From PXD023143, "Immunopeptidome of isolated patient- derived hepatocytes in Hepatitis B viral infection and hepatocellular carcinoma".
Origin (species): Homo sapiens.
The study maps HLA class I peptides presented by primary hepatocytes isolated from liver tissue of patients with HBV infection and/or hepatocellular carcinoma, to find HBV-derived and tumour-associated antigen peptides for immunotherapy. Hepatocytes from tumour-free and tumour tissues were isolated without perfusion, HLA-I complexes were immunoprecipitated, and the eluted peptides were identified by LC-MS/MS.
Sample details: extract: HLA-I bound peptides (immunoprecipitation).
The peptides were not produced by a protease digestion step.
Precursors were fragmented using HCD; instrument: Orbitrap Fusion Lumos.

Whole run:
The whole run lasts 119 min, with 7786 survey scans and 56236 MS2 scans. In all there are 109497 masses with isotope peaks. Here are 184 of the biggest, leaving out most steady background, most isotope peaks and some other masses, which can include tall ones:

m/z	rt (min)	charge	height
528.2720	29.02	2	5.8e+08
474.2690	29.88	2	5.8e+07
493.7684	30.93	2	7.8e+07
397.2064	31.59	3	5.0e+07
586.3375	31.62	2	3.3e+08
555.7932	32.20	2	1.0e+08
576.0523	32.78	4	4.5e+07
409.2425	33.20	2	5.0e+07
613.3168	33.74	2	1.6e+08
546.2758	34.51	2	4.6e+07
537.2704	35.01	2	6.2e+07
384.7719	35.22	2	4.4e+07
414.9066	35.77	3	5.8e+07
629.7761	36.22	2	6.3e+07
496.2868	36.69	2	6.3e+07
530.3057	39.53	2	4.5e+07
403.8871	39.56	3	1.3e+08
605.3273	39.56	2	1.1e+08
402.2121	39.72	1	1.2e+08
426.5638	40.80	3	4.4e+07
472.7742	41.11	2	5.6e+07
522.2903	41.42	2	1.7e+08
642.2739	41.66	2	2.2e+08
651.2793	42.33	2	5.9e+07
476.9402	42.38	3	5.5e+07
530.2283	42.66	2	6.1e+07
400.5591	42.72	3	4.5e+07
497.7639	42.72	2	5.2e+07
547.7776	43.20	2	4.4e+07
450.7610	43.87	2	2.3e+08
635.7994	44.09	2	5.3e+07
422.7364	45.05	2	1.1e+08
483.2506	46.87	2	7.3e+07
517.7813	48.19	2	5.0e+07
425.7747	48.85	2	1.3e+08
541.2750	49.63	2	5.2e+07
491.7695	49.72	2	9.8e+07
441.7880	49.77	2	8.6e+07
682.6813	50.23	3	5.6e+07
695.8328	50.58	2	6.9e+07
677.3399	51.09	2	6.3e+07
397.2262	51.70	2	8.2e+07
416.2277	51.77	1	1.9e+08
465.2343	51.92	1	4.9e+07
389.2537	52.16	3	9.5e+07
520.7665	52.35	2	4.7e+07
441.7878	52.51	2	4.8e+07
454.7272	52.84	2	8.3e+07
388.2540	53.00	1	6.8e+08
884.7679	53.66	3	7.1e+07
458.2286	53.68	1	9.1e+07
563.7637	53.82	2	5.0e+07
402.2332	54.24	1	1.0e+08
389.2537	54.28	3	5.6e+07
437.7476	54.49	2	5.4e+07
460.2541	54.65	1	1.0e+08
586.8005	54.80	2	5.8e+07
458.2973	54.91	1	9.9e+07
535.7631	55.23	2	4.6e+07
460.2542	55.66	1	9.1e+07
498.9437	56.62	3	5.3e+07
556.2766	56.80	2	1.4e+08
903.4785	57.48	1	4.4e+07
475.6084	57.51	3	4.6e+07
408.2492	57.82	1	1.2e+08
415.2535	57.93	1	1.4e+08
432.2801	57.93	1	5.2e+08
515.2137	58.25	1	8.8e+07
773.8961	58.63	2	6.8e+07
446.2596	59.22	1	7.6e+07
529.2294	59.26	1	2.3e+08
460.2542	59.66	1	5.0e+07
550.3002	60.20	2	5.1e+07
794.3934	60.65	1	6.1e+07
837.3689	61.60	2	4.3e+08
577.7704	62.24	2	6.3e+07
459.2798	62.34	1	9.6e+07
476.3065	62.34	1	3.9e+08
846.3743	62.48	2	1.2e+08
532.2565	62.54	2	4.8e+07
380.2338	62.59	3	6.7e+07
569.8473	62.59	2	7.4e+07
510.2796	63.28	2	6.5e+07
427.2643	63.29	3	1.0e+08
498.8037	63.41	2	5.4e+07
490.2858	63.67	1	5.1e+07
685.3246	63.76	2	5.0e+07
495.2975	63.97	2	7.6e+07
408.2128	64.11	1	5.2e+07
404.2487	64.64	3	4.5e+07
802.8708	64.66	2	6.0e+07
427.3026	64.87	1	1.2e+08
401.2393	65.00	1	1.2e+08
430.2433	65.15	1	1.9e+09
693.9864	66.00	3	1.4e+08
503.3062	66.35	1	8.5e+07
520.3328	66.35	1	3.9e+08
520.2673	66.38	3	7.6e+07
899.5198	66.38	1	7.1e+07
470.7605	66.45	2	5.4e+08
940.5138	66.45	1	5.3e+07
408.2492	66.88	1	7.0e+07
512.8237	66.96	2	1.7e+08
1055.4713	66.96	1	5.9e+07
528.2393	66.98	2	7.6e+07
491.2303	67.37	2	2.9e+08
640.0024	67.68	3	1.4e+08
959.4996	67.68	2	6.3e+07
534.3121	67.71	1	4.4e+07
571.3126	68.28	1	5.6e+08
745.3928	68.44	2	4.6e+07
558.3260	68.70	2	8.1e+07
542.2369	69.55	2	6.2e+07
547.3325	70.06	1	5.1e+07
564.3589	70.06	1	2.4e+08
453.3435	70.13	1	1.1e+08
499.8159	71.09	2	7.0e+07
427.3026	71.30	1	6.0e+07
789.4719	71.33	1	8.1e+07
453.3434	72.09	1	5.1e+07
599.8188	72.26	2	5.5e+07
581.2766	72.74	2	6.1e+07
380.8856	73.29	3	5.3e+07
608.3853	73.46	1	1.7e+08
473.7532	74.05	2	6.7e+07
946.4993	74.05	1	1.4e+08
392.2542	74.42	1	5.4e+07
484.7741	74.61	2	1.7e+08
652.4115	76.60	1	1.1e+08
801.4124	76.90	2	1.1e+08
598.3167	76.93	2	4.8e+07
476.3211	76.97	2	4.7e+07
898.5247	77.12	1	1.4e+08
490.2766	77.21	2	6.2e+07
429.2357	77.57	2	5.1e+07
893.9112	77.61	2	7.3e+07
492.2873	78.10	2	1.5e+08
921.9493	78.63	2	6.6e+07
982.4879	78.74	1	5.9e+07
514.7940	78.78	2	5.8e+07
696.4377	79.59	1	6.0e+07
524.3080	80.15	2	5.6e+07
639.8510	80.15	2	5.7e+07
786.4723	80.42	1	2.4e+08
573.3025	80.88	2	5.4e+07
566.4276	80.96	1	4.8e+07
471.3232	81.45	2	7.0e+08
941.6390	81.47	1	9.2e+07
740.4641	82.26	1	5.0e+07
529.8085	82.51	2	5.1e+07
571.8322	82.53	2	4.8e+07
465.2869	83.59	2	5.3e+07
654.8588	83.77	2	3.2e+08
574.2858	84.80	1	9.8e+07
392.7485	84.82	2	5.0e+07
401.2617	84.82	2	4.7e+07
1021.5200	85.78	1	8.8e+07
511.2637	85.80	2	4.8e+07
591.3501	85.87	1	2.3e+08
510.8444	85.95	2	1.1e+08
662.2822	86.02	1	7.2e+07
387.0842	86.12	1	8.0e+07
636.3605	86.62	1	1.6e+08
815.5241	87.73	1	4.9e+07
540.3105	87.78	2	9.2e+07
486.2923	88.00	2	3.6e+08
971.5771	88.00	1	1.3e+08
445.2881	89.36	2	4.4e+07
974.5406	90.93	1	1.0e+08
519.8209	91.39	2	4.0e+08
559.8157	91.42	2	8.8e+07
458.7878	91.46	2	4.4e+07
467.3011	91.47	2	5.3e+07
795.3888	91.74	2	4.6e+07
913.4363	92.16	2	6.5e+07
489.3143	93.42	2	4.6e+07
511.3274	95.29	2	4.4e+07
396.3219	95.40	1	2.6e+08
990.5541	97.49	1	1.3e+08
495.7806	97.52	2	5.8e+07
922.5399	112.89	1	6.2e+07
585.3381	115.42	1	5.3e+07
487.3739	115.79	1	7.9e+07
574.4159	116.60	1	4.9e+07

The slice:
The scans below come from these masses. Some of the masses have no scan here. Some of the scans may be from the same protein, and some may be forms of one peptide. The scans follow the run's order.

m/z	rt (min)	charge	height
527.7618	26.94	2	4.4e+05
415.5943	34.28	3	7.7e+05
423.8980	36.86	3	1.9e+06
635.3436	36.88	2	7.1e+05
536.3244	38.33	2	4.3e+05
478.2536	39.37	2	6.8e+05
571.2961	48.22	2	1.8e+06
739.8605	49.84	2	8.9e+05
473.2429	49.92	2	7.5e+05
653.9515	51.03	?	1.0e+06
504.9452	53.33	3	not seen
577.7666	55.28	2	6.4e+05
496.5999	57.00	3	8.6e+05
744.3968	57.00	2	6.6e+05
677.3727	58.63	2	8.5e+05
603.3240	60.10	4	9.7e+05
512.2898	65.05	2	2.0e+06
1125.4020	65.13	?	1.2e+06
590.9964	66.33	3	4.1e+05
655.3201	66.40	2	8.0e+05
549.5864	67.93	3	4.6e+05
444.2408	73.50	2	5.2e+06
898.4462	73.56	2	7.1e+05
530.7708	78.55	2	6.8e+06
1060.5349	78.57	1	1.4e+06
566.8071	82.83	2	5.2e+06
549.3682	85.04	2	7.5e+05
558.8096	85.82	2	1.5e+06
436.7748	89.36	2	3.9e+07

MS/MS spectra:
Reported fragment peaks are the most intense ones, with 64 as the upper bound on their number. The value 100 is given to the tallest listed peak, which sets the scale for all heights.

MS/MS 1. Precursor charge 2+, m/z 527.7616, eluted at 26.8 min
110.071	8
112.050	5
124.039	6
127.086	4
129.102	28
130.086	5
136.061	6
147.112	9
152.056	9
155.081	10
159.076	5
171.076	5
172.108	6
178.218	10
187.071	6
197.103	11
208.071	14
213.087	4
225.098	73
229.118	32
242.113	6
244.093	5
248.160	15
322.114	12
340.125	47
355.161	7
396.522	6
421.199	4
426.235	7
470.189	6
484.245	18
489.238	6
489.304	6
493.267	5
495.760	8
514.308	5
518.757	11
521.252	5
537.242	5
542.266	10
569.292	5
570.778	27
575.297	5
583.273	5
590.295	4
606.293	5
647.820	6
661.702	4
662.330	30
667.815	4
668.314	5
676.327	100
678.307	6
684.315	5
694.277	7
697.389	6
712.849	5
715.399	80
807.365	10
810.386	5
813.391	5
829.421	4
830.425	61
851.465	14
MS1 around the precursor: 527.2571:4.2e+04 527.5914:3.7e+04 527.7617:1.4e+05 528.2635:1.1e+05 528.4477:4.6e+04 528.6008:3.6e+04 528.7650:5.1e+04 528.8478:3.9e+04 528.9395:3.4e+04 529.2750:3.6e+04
Candidate sequences:
* SHDPEQLTK (prob. 99%)
Annotation: {"715.399": "y6", "225.098": "b2", "830.425": "y7", "340.125": "b3", "129.102": "y1-H2O", "484.245": "y8++", "248.160": "y2", "322.114": "b3-H2O", "518.757": "precursor-H2O++", "197.103": "a2", "807.365": "b7", "147.112": "y1", "110.071": "H immonium", "355.161": "int. PEQ", "694.277": "b6", "697.389": "y6-H2O", "489.304": "y4", "470.189": "int. DPEQ", "813.391": "y7-NH3", "130.086": "y1-NH3", "569.292": "int. PEQLT", "213.087": "int. DP"}

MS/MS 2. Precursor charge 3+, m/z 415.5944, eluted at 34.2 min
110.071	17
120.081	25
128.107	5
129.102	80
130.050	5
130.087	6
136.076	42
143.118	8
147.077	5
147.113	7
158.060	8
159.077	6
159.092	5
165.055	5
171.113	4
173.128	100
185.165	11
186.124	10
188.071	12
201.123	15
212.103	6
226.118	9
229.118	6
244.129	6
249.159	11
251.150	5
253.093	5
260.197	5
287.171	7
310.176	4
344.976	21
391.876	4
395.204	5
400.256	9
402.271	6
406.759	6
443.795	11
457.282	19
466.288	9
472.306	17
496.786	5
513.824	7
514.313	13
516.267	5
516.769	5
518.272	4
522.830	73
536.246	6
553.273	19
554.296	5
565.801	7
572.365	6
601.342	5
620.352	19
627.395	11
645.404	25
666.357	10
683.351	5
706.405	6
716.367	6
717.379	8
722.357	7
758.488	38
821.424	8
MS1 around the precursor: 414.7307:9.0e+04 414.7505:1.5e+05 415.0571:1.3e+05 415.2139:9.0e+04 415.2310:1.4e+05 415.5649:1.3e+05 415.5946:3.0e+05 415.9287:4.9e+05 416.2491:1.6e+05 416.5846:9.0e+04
Candidate sequences:
* TVTGKIQRTKL (prob. 99%)
Annotation: {"173.128": "a2", "522.830": "y9++", "758.488": "y6", "645.404": "y5", "472.306": "y8++", "201.123": "b2", "514.313": "y9-NH3++", "443.795": "y7++", "627.395": "y5-H2O", "400.256": "int. TGKI", "513.824": "y9-H2O++", "287.171": "int. TGK", "572.365": "y10++", "260.197": "y2"}

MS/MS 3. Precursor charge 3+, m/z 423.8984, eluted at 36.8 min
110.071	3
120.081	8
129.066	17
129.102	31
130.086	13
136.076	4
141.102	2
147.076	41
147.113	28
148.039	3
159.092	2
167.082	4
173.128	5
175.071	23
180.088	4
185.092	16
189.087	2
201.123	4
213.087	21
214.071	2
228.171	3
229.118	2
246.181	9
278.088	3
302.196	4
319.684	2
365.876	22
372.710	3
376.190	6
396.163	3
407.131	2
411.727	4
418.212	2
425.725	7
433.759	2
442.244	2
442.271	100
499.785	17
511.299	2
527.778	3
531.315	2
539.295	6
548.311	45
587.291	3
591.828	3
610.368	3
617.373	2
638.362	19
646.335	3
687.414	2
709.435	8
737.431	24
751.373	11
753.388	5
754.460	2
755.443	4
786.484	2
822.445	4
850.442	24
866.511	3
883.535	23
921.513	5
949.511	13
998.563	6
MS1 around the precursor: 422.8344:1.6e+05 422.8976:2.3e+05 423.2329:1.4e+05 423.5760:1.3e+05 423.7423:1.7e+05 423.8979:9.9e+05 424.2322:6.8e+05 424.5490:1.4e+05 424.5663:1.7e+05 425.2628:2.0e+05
Candidate sequences:
* SSPDPVRGEVVK (prob. 99%)
Annotation: {"442.271": "y8++", "548.311": "y10++", "147.076": "a2", "129.102": "y1-H2O", "147.113": "y1", "883.535": "y8", "175.071": "b2", "365.876": "y10+++", "213.087": "int. PD", "638.362": "int. PVRGEV", "499.785": "y9++", "185.092": "int. SP", "130.086": "y1-NH3", "246.181": "y2", "998.563": "y9", "539.295": "int. PVRGE", "173.128": "y3++", "201.123": "int. EV-CO", "167.082": "int. SP-H2O", "866.511": "y8-NH3", "591.828": "y11++", "228.171": "y2-H2O", "433.759": "y8-NH3++", "687.414": "y6", "229.118": "int. EV", "786.484": "y7", "531.315": "y5", "442.244": "int. VRGE"}

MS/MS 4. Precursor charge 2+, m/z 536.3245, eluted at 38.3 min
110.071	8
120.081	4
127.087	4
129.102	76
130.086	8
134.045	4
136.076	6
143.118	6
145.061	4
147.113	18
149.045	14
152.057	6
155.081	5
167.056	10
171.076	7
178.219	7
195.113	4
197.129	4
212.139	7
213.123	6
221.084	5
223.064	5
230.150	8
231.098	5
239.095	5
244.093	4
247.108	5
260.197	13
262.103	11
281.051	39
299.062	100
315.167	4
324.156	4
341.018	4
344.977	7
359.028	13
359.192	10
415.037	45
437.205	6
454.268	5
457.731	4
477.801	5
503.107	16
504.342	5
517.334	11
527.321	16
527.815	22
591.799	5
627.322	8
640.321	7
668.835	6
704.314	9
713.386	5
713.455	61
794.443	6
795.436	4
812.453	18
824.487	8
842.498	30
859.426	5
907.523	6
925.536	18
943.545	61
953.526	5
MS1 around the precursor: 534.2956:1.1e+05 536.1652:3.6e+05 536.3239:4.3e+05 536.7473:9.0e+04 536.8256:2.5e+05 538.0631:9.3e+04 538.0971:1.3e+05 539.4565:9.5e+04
Candidate sequences:
* KTEPVGTVLK (prob. 99%)
Annotation: {"129.102": "y1-H2O", "943.545": "y9", "713.455": "y7", "842.498": "y8", "527.815": "precursor-NH3++", "925.536": "b9", "812.453": "b8", "147.113": "y1", "527.321": "precursor-H2O++", "260.197": "y2", "517.334": "y5", "359.192": "b3", "230.150": "b2", "130.086": "y1-NH3", "824.487": "y8-H2O", "212.139": "b2-H2O", "213.123": "b2-NH3", "794.443": "b8-H2O", "907.523": "b9-H2O", "713.386": "b7", "454.268": "b9-H2O++", "231.098": "int. TE", "197.129": "int. PV"}

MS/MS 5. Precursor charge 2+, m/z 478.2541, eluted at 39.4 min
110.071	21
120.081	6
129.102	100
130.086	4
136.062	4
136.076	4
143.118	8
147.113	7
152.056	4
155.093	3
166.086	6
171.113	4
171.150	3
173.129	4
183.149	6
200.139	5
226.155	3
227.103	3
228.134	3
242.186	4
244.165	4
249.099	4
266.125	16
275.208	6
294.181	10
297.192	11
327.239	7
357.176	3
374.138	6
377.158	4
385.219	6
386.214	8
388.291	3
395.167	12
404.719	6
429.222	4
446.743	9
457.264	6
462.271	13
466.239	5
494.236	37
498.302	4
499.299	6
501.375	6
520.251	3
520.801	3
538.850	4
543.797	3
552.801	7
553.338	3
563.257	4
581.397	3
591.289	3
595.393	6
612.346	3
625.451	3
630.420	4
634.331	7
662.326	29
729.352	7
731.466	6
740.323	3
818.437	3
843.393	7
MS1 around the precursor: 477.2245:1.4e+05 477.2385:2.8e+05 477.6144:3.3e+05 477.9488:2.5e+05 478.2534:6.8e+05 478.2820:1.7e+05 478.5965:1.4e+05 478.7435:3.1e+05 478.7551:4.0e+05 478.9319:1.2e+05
Candidate sequences:
* HQEVPAKF (prob. 99%)
Annotation: {"494.236": "b4", "662.326": "b6", "110.071": "H immonium", "266.125": "b2", "462.271": "y4", "395.167": "b3", "297.192": "int. PAK", "294.181": "y2", "634.331": "a6", "120.081": "F immonium", "166.086": "y1", "466.239": "a4", "377.158": "b3-H2O", "249.099": "b2-NH3", "591.289": "b5", "818.437": "y7", "357.176": "int. QEV"}

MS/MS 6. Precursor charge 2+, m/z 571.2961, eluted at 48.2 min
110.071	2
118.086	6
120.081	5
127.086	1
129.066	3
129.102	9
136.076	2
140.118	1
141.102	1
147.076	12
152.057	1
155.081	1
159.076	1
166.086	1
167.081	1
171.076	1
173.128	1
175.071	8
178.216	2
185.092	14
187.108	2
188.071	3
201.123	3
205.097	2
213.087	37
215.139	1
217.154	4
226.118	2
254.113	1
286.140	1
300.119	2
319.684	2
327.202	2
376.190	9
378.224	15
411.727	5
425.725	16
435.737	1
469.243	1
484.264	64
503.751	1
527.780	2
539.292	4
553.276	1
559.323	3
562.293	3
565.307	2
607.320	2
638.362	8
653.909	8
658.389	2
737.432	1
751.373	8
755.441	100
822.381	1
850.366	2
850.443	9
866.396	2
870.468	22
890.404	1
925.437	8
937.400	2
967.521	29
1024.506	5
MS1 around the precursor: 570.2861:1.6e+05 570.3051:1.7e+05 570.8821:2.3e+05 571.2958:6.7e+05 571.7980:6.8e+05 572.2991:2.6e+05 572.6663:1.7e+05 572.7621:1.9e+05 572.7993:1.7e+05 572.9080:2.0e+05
Against scan 3, the neutral mass is about 128.10 Da lighter. The peaks in common include scan 3's b2. Moved by the same mass, divided by the ion's charge: scan 3's y2 to 118.086 (y1 here), y6 to 559.323 (y5 here), y7 to 658.389 (y6 here), y8 to 755.441 (y7 here), y8++ to 378.224 (y7++ here).
Candidate sequences:
* SSPDPVRGEVV (prob. 99%)
Annotation: {"755.441": "y7", "484.264": "y9++", "213.087": "int. PD", "967.521": "y9", "870.468": "y8", "378.224": "y7++", "185.092": "int. SP", "147.076": "a2", "638.362": "int. PVRGEV", "175.071": "b2", "925.437": "b9", "118.086": "y1", "1024.506": "b10", "217.154": "y2", "539.292": "int. PVRGE", "562.293": "precursor-H2O++", "559.323": "y5", "658.389": "y6", "527.780": "y10++", "565.307": "int. PDPVR", "300.119": "int. SPD", "167.081": "int. SP-H2O", "435.737": "y8++", "737.432": "y7-H2O", "503.751": "b10-H2O++", "254.113": "b3-H2O", "286.140": "int. GEV"}

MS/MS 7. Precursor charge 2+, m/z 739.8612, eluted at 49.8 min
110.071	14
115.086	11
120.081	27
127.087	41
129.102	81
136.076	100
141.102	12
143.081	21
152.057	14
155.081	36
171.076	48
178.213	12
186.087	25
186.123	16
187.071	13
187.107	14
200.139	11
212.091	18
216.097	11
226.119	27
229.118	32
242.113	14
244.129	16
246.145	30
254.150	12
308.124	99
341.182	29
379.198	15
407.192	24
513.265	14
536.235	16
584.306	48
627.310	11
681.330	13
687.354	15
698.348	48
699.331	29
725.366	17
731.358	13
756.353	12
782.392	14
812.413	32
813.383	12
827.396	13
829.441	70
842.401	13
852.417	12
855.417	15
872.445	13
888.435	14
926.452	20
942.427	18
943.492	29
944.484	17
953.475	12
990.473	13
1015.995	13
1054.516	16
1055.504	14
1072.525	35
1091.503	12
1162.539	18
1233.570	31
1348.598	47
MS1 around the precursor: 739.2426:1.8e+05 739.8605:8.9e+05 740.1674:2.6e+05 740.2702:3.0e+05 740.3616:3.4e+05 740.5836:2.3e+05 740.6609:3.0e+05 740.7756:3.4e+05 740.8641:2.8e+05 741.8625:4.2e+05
Candidate sequences:
* SGYVENPDKTAANI (prob. 99%)
Annotation: {"136.076": "Y immonium", "308.124": "b3", "829.441": "y8", "584.306": "int. PDKTAA", "1072.525": "y10", "812.413": "y8-NH3", "229.118": "y2-NH3", "1233.570": "b12", "246.145": "y2", "341.182": "int. PDK", "943.492": "y9", "226.119": "int. TAA-H2O", "407.192": "b4", "926.452": "y9-NH3", "1162.539": "b11", "536.235": "b5", "1054.516": "y10-H2O", "244.129": "int. TAA", "379.198": "a4", "1055.504": "y10-NH3", "513.265": "int. PDKTA", "1091.503": "b10"}

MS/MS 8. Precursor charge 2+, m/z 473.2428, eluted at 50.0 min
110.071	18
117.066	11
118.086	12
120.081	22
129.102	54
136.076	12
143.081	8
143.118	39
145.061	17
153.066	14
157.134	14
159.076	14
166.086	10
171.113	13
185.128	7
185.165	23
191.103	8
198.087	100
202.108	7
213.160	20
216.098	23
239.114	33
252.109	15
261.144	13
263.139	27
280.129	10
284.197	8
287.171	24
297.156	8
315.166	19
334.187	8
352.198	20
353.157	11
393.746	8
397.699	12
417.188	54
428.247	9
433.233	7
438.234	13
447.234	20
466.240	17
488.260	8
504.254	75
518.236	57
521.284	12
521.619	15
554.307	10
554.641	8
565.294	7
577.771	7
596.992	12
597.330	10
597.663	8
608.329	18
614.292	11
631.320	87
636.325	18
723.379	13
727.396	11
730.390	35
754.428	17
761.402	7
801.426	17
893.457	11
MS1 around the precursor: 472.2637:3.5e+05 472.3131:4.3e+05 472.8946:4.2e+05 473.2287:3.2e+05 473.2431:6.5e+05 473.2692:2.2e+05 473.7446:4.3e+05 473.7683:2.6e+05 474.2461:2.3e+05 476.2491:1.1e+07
Candidate sequences:
* GSAVITHNF (prob. 99%)
Annotation: {"198.087": "b3-H2O", "631.320": "y5", "518.236": "y4", "417.188": "y3", "143.118": "int. AV-CO", "730.390": "y6", "239.114": "int. TH", "287.171": "a4", "185.165": "int. VI-CO", "216.098": "b3", "120.081": "F immonium", "213.160": "int. VI", "352.198": "int. ITH", "315.166": "b4", "110.071": "H immonium", "145.061": "b2", "801.426": "y7", "466.240": "int. ITHN", "252.109": "int. HN", "159.076": "int. SA", "171.113": "int. AV", "117.066": "a2", "614.292": "y5-NH3", "353.157": "int. THN", "280.129": "y2", "166.086": "y1", "428.247": "b5", "297.156": "b4-H2O", "284.197": "int. AVI", "334.187": "int. ITH-H2O"}

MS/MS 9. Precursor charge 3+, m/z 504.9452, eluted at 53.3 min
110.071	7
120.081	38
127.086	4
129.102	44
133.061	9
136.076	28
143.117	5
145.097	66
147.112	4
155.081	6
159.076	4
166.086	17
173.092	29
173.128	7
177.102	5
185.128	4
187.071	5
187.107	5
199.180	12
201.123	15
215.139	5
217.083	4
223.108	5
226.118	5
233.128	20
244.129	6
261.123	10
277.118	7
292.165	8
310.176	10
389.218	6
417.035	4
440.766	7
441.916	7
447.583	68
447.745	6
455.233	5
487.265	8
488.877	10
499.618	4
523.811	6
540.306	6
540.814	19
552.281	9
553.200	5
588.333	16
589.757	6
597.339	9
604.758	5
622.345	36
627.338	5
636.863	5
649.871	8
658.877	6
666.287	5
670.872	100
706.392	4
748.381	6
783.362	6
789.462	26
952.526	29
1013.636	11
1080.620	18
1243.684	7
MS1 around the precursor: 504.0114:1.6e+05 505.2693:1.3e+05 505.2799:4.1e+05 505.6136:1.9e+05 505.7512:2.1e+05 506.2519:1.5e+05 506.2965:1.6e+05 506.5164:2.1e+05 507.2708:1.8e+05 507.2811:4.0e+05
Candidate sequences:
* TAPYKYPRKIEF (prob. 99%)
Annotation: {"670.872": "y10++", "447.583": "y10+++", "145.097": "a2", "120.081": "F immonium", "622.345": "y9++", "173.092": "b2", "952.526": "y7", "136.076": "Y immonium", "789.462": "y6", "233.128": "int. PY-CO", "540.814": "y8++", "1080.620": "y8", "166.086": "y1", "261.123": "int. PY", "552.281": "int. PYKY", "292.165": "int. YK", "1243.684": "y9", "277.118": "y2-H2O", "155.081": "b2-H2O", "389.218": "int. PYK", "706.392": "y11++"}

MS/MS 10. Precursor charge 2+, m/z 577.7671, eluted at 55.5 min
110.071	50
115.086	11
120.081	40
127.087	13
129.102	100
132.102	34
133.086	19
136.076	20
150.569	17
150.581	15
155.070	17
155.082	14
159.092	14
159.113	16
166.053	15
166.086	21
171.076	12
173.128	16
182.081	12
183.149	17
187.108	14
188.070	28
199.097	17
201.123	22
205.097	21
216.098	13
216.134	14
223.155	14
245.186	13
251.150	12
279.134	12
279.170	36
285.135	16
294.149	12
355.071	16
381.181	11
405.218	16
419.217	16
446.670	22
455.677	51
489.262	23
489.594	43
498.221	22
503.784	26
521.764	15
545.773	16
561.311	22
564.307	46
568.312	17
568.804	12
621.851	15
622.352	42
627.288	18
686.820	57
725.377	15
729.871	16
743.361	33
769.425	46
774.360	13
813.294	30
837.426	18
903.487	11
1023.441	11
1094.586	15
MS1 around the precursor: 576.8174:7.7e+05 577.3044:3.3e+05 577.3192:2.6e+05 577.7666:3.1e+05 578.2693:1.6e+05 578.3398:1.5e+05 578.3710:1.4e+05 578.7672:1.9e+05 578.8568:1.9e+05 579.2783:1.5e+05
Candidate sequences:
* LHTQM(ox)FSQF (prob. 50%)
* HFDNLFSKM(ox) (prob. 5%)
* other (prob. 45%)
The fragments do not clearly separate these candidates.
Annotation (top candidate): {"110.071": "H immonium", "120.081": "F immonium", "166.086": "y1", "627.288": "b5", "545.773": "precursor-CH4SO++", "223.155": "a2", "774.360": "b6", "294.149": "y2", "251.150": "b2", "381.181": "y3", "1023.441": "y8-H2O"}

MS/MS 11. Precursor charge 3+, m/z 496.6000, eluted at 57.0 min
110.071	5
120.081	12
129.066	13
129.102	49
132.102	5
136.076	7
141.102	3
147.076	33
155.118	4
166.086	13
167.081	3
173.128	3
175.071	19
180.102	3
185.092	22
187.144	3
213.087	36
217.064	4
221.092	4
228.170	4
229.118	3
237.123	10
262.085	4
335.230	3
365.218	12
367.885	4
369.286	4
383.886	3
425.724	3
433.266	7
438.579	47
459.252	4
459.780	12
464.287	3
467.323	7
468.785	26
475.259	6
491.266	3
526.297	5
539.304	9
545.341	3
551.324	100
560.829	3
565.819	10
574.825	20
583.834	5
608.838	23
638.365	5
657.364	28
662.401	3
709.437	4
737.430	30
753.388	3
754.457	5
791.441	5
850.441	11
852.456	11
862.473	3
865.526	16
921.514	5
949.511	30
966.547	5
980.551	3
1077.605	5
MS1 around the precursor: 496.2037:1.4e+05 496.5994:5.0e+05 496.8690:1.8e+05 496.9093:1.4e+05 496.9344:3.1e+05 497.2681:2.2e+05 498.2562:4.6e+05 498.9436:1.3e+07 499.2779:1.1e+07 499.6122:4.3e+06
Relative to scan 3, this peptide measures about 218.10 Da heavier. The peaks in common include that scan's b2. Moved by the same mass, divided by the ion's charge: that scan's y1 to 365.218 (y3 here), y2 to 464.287 (y4 here), y8++ to 551.324 (y10++ here), y9++ to 608.838 (y11++ here), y10++ to 657.364 (y12++ here).
Candidate sequences:
* SSPDPVRGEVVKAF (prob. 99%)
Annotation: {"551.324": "y10++", "438.579": "y12+++", "147.076": "a2", "657.364": "y12++", "608.838": "y11++", "175.071": "b2", "166.086": "y1", "365.218": "y3", "120.081": "F immonium", "237.123": "y2", "638.365": "int. PVRGEV", "464.287": "y4"}

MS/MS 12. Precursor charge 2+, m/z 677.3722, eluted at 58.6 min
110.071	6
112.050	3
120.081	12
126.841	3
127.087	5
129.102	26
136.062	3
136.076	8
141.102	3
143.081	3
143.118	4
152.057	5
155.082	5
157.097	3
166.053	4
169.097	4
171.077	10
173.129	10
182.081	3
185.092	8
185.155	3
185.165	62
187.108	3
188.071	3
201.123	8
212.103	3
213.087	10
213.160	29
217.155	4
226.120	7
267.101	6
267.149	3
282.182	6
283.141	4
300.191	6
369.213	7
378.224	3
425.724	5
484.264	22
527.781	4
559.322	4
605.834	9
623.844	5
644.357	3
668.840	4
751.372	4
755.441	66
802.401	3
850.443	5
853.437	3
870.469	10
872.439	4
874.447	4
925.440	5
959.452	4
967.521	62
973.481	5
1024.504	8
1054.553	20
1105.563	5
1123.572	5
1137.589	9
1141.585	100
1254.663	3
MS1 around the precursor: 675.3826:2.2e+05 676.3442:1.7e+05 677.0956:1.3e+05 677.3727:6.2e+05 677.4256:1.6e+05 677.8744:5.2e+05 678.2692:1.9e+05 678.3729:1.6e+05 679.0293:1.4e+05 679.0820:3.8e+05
Compared with scan 6, this peptide measures about 212.15 Da heavier. Recurring here: scan 6's y2, y5, y7, y7++, y8, y9, y9++ and y10++. Moved by the same mass: that scan's b9 to 1137.589 (b11 here).
Candidate sequences:
* VISSPDPVRGEVV (prob. 99%)
Annotation: {"1141.585": "y11", "755.441": "y7", "185.165": "a2", "967.521": "y9", "213.160": "b2", "484.264": "y9++", "1054.553": "y10", "870.469": "y8", "173.129": "int. IS-CO", "213.087": "int. PD", "1137.589": "b11", "185.092": "int. SP", "201.123": "int. IS", "369.213": "b4-H2O", "300.191": "b3", "282.182": "b3-H2O", "1123.572": "y11-H2O", "217.155": "y2", "527.781": "y10++", "559.322": "y5", "378.224": "y7++", "1254.663": "y12", "157.097": "int. SP-CO", "853.437": "y8-NH3"}

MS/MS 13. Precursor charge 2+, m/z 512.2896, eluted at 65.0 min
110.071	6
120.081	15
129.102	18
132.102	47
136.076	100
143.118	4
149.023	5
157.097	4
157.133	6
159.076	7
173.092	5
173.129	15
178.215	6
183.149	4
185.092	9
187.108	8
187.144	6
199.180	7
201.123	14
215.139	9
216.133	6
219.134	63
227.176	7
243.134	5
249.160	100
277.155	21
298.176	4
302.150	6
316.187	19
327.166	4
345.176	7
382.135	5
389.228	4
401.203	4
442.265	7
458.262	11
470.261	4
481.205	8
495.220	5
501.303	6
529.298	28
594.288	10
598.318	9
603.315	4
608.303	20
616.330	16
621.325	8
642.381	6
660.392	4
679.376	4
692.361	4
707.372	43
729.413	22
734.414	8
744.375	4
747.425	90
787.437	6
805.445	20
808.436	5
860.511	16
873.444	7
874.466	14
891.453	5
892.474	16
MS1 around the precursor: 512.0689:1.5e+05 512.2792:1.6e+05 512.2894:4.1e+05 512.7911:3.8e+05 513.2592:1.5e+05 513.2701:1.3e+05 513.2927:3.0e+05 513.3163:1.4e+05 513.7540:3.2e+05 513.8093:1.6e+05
Candidate sequences:
* YLSKELASL (prob. 99%)
Annotation: {"136.076": "Y immonium", "249.160": "a2", "747.425": "y7", "219.134": "y2", "132.102": "y1", "729.413": "y7-H2O", "277.155": "b2", "805.445": "b7", "860.511": "y8", "892.474": "b8", "874.466": "b8-H2O", "201.123": "y2-H2O", "458.262": "int. LSKE", "215.139": "int. EL-CO", "621.325": "b5", "734.414": "b6", "442.265": "int. KELA", "345.176": "int. SKE", "159.076": "int. AS", "642.381": "y6-H2O", "787.437": "b7-H2O", "216.133": "int. SK", "243.134": "int. EL", "401.203": "int. ELAS", "660.392": "y6", "603.315": "b5-H2O", "327.166": "int. SKE-H2O"}

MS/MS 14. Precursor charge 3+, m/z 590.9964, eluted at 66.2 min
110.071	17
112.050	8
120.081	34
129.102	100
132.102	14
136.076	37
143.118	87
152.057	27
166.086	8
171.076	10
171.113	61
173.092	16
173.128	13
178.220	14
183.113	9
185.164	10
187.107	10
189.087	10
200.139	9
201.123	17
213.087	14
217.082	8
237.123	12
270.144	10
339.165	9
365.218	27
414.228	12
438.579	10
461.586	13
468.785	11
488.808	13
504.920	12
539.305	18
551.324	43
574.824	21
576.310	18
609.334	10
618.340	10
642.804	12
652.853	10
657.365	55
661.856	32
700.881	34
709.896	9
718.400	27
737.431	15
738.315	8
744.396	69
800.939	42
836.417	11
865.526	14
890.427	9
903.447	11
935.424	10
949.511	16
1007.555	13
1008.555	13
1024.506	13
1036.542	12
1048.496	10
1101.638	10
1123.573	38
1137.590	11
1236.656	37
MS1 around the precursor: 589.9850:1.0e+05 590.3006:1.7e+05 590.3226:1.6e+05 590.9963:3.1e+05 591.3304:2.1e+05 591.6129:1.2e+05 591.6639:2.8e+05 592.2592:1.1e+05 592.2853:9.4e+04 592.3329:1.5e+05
Relative to scan 11, the neutral mass is about 283.19 Da heavier. The peaks in common include that scan's y1, y2, y3, y10++ and y12++.
Candidate sequences:
* AVISSPDPVRGEVVKAF (prob. 99%)
Annotation: {"143.118": "a2", "744.396": "y14++", "171.113": "b2", "657.365": "y12++", "551.324": "y10++", "800.939": "y15++", "700.881": "y13++", "120.081": "F immonium", "365.218": "y3", "237.123": "y2", "1101.638": "y10", "183.113": "y3++", "166.086": "y1"}

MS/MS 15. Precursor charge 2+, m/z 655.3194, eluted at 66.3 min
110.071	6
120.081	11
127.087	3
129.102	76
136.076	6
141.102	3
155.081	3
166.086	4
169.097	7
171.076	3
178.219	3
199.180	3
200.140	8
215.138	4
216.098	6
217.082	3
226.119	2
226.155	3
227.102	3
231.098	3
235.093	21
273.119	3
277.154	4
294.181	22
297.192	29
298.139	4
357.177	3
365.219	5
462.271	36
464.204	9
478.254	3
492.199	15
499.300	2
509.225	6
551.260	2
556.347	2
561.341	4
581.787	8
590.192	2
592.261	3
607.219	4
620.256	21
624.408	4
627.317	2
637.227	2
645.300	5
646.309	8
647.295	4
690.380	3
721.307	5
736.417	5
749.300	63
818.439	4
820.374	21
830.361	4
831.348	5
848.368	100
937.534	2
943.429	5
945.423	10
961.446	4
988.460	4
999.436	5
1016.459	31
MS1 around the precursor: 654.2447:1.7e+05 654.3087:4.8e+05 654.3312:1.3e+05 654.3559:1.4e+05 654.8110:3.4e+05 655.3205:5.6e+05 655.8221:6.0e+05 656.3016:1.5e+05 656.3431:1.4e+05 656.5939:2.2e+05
Against scan 5, the neutral mass is about 354.13 Da heavier. Recurring here: that scan's y1, y2, y4 and y7. Shifted by that mass: that scan's b2 to 620.256 (b5 here), b3 to 749.300 (b6 here), b4 to 848.368 (b7 here), b5 to 945.423 (b8 here), b6 to 1016.459 (b9 here).
Candidate sequences:
* (pyro)-QWGHQEVPAKF (prob. 99%)
Annotation: {"848.368": "b7", "749.300": "b6", "462.271": "y4", "1016.459": "b9", "297.192": "int. PAK", "294.181": "y2", "620.256": "b5", "820.374": "a7", "492.199": "b4", "120.081": "F immonium", "945.423": "b8", "464.204": "b8-H2O++", "646.309": "precursor-H2O++", "200.140": "int. AK", "169.097": "int. PA", "110.071": "H immonium", "509.225": "int. WGHQ", "365.219": "y3", "721.307": "a6", "831.348": "b7-NH3", "999.436": "b9-NH3", "988.460": "a9", "818.439": "y7", "830.361": "b7-H2O", "166.086": "y1", "561.341": "y5", "277.154": "y2-NH3", "690.380": "y6", "478.254": "y8++", "141.102": "int. PA-CO", "592.261": "a5", "357.177": "int. QEV"}

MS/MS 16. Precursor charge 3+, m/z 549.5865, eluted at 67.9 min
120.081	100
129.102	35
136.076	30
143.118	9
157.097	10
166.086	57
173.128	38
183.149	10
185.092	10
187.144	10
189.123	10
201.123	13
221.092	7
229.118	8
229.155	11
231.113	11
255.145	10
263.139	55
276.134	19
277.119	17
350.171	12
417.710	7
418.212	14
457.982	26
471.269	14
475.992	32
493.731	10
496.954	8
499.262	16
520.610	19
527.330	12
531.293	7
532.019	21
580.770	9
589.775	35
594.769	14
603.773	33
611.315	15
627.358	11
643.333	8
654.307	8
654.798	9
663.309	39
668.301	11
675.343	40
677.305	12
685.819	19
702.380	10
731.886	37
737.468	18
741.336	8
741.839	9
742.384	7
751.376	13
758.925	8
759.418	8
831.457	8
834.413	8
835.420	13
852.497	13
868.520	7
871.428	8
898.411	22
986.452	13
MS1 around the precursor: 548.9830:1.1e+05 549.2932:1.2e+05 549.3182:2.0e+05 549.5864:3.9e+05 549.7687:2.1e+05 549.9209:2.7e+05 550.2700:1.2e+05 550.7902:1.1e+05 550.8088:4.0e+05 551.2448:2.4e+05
Candidate sequences:
* GDRGIKDEDGYFQF (prob. 99%)
Annotation: {"120.081": "F immonium", "166.086": "y1", "603.773": "b11++", "136.076": "Y immonium", "276.134": "y2-H2O", "277.119": "y2-NH3", "499.262": "b5", "471.269": "a5", "594.769": "b11-H2O++", "986.452": "b9", "677.305": "b12++", "627.358": "b6", "668.301": "b12-H2O++", "493.731": "b9++", "741.839": "b13++ 13C", "741.336": "b13++", "871.428": "b8", "742.384": "b7"}

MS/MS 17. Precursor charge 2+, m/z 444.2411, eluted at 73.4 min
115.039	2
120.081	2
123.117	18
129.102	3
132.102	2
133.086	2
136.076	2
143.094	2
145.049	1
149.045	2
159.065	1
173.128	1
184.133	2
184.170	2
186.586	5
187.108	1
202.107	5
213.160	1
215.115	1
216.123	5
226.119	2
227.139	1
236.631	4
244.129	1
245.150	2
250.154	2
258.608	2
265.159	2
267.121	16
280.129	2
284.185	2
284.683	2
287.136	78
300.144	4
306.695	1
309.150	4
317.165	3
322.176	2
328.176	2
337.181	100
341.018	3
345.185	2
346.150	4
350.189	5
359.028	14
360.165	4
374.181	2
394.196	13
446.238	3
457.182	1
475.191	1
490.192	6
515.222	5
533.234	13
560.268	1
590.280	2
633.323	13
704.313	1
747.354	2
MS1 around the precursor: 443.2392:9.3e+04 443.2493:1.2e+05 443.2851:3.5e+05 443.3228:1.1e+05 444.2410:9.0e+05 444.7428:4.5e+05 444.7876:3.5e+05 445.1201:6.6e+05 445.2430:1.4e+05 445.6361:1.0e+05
Candidate sequences: unidentified

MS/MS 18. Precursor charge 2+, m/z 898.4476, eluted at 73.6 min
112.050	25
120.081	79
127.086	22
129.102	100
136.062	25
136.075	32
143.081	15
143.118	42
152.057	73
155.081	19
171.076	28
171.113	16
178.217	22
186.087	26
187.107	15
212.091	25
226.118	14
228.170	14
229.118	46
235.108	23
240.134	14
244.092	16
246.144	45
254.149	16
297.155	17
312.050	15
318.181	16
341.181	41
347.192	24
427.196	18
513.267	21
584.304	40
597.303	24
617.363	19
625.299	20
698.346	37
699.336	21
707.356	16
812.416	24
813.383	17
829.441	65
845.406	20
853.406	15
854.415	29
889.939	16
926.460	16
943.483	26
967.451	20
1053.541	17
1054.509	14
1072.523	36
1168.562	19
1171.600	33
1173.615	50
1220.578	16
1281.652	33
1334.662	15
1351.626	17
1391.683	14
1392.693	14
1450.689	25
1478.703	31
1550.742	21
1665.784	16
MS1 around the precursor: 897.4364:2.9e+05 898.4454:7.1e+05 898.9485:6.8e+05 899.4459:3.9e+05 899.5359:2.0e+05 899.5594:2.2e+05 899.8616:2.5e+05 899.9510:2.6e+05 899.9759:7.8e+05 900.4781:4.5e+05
Against scan 7, this peptide measures about 317.17 Da heavier. Recurring here: scan 7's y2, y8, y9 and y10. Moved by the same mass: that scan's b3 to 625.299 (b6 here), b5 to 853.406 (b8 here), b12 to 1550.742 (b15 here).
Candidate sequences:
* GIFSGYVENPDKTAANI (prob. 99%)
Annotation: {"120.081": "F immonium", "829.441": "y8", "229.118": "y2-NH3", "246.144": "y2", "143.118": "a2", "341.181": "int. PDK", "584.304": "int. PDKTAA", "1072.523": "y10", "1171.600": "y11", "136.075": "Y immonium", "1478.703": "y14", "943.483": "y9", "812.416": "y8-NH3", "597.303": "a6", "1550.742": "b15", "513.267": "int. PDKTA", "625.299": "b6", "967.451": "b9", "617.363": "y6", "813.383": "y15++", "889.939": "precursor-NH3++", "171.113": "b2", "318.181": "b3", "926.460": "y9-NH3", "853.406": "b8", "1334.662": "y12", "1392.693": "y13 13C", "1054.509": "y10-H2O", "1391.683": "y13"}

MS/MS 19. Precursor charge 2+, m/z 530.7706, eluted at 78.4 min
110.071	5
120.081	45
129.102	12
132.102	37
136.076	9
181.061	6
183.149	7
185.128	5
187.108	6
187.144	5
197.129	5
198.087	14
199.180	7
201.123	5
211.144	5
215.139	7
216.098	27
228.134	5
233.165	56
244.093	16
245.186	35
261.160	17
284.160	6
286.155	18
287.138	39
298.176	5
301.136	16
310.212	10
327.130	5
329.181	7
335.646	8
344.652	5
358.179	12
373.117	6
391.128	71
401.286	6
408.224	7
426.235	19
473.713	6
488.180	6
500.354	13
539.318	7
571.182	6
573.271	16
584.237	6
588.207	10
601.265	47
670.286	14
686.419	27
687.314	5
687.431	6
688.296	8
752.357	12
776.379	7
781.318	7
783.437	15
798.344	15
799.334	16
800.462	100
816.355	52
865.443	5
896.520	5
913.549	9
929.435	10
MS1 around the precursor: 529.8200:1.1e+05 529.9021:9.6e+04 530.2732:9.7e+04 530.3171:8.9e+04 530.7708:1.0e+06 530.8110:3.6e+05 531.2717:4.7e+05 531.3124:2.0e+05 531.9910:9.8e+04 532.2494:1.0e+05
Candidate sequences:
* NEM(ox)PISQLL (prob. 99%)
Annotation: {"391.128": "b3", "816.355": "b7", "601.265": "b5", "132.102": "y1", "245.186": "y2", "216.098": "a2", "426.235": "int. PISQ", "799.334": "b7-NH3", "244.093": "b2", "573.271": "a5", "798.344": "b7-H2O", "670.286": "b6-H2O", "752.357": "b7-CH4SO", "358.179": "int. M(ox)PI", "929.435": "b8", "688.296": "b6", "329.181": "int. ISQ", "539.318": "int. PISQL", "488.180": "b4", "373.117": "b3-H2O", "584.237": "b5-NH3", "298.176": "int. PIS", "865.443": "b8-CH4SO", "327.130": "b3-CH4SO"}
Probably co-isolated: FLNGEVIRL (2+), giving b2 261.160, y3 401.286, y4 500.354, y6 686.419, y7 800.462, y8 913.549

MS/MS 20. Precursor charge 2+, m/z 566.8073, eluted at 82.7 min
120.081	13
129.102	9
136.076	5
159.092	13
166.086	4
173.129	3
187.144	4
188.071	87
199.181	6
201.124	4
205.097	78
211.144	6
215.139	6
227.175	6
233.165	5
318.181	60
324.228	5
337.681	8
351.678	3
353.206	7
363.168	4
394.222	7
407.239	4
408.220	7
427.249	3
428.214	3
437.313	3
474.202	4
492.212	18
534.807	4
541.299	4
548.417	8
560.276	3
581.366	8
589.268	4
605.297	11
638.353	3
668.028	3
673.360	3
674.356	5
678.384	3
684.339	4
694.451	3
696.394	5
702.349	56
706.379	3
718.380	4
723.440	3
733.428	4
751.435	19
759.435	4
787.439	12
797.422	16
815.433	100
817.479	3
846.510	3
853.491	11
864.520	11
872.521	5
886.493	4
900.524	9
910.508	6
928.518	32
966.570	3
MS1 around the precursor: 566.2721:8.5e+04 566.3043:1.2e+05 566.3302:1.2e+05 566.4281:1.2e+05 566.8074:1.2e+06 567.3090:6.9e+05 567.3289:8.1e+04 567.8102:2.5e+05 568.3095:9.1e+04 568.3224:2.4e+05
Candidate sequences:
* M(ox)SKEPLILW (prob. 99%)
Annotation: {"815.433": "b7", "205.097": "y1", "318.181": "y2", "702.349": "b6", "928.518": "b8", "751.435": "b7-CH4SO", "492.212": "b4", "797.422": "b7-H2O", "159.092": "W immonium", "787.439": "a7", "864.520": "b8-CH4SO", "900.524": "a8", "408.220": "b7++", "910.508": "b8-H2O", "227.175": "int. LI", "211.144": "int. PL", "199.181": "int. LI-CO", "324.228": "int. PLI", "674.356": "a6", "363.168": "b3", "474.202": "b4-H2O", "534.807": "precursor-CH4SO++", "684.339": "b6-H2O", "589.268": "b5", "437.313": "int. PLIL", "428.214": "b4-CH4SO", "351.678": "b6++", "638.353": "b6-CH4SO"}

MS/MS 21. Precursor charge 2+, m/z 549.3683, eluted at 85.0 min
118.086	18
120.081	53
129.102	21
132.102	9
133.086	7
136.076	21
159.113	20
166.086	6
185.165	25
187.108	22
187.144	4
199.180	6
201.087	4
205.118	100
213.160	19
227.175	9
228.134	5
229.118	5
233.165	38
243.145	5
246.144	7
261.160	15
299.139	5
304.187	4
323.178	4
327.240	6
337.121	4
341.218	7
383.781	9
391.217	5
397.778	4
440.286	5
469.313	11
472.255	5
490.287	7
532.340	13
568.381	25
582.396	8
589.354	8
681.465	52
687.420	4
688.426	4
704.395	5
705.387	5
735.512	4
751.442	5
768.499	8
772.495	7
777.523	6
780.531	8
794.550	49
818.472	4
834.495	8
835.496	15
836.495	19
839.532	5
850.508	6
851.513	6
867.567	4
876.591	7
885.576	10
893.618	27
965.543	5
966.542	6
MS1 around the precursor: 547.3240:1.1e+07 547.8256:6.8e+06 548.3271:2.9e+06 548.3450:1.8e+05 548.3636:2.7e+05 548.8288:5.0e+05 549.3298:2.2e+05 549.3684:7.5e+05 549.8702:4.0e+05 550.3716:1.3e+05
Candidate sequences:
* VLIKNLLVSV (prob. 99%)
Annotation: {"205.118": "y2", "681.465": "b6", "794.550": "b7", "893.618": "b8", "185.165": "a2", "568.381": "b5", "187.108": "y2-H2O", "213.160": "b2", "118.086": "y1", "469.313": "int. LIKN", "885.576": "y8", "227.175": "int. LI", "772.495": "y7", "341.218": "int. NLL", "876.591": "b8-NH3", "199.180": "int. LI-CO", "777.523": "b7-NH3", "440.286": "int. NLLV", "228.134": "int. NL", "243.145": "int. KN", "867.567": "y8-H2O", "397.778": "b7++", "304.187": "y3"}

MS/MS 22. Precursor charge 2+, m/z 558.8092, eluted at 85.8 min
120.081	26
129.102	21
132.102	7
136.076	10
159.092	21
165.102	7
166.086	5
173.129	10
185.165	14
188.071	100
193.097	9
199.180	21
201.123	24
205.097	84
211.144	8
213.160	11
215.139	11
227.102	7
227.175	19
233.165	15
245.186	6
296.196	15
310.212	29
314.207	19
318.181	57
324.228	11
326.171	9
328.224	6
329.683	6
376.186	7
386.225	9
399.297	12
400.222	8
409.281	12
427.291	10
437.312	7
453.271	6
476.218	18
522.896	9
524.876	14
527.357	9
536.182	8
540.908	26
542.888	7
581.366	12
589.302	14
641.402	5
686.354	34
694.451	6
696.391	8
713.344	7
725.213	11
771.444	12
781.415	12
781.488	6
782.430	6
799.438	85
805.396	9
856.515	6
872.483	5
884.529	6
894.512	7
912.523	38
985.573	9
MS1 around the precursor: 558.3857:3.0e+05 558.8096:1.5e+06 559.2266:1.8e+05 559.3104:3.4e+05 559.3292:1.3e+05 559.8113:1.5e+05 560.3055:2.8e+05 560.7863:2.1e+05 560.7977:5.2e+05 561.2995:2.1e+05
Relative to scan 20, this peptide measures about 16.00 Da lighter. Shared peaks include that scan's y1 and y2. Moved by the same mass, divided by the ion's charge: that scan's b4 to 476.218, b6 to 686.354, b7 to 799.438, b7++ to 400.222, b8 to 912.523.
Candidate sequences:
* MSKEPLILW (prob. 99%)
Annotation: {"799.438": "b7", "205.097": "y1", "318.181": "y2", "912.523": "b8", "686.354": "b6", "159.092": "W immonium", "476.218": "b4", "771.444": "a7", "324.228": "int. PLI", "985.573": "y8", "400.222": "b7++", "437.312": "int. PLIL", "894.512": "b8-H2O", "884.529": "a8", "453.271": "int. EPLI", "641.402": "y5"}

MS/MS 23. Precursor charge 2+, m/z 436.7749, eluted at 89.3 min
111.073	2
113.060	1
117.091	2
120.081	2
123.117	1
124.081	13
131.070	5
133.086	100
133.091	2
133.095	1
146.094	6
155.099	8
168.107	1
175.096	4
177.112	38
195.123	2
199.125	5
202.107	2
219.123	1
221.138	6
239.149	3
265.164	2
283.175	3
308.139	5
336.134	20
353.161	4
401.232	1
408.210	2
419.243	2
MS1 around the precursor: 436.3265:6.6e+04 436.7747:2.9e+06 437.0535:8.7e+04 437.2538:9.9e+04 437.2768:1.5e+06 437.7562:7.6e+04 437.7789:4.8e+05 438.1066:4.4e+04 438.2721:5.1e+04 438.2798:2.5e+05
Candidate sequences: no confident match

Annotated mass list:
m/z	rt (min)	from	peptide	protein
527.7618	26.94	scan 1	SHDPEQLTK	ACSM2B (or a close relative)
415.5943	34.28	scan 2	TVTGKIQRTKL	ACSM2B
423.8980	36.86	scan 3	SSPDPVRGEVVK	ACSM2B (or a close relative)
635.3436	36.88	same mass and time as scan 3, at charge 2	SSPDPVRGEVVK	ACSM2B (or a close relative)
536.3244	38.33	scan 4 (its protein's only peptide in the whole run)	KTEPVGTVLK	PTGR3 (rests on one peptide)
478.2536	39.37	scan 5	HQEVPAKF	ACSM2B (or a close relative)
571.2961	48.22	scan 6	SSPDPVRGEVV	ACSM2B (or a close relative)
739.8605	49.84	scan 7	SGYVENPDKTAANI	ACSM2B
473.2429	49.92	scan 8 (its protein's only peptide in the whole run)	GSAVITHNF	AQP1 (rests on one peptide)
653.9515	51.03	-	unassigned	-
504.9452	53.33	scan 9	TAPYKYPRKIEF	ACSM2B (or a close relative)
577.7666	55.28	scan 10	LHTQM(ox)FSQF (uncertain)	-
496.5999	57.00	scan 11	SSPDPVRGEVVKAF	ACSM2B (or a close relative)
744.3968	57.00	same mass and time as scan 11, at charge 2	SSPDPVRGEVVKAF	ACSM2B (or a close relative)
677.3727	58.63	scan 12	VISSPDPVRGEVV	ACSM2B (or a close relative)
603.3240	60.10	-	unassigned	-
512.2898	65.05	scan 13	YLSKELASL	NAGLU
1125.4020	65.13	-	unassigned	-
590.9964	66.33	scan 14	AVISSPDPVRGEVVKAF	ACSM2B (or a close relative)
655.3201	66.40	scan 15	(pyro)-QWGHQEVPAKF	ACSM2B (or a close relative)
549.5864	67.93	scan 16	GDRGIKDEDGYFQF	ACSM2B (or a close relative)
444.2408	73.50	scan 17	unassigned	-
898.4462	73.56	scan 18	GIFSGYVENPDKTAANI	ACSM2B
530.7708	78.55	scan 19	NEM(ox)PISQLL	TIMD4
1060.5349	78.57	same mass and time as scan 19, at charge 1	NEM(ox)PISQLL	TIMD4
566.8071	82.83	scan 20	M(ox)SKEPLILW	TIMD4
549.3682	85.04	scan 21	VLIKNLLVSV	MACF1
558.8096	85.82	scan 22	MSKEPLILW	TIMD4
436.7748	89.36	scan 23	likely a PEG-type polymer or detergent, one of a series with steps of C2H4O	-

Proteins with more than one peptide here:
- Scans 1, 2, 3, 5, 6, 7, 9, 11, 12, 14, 15, 16 and 18: 13 peptides of Acyl-coenzyme A synthetase ACSM2B, mitochondrial (ACSM2B, Q68CK6). These scans cover residues 34-44, 421-437, 445-458, 492-508, 517-525, 535-546 and 553-563 of its 577 residues. 10 of the peptides could also come from a close relative.
- Scans 19, 20 and 22: 2 peptides of T-cell immunoglobulin and mucin domain-containing protein 4 (TIMD4, Q96H15). These scans cover residues 1-9 and 308-316 of its 378 residues.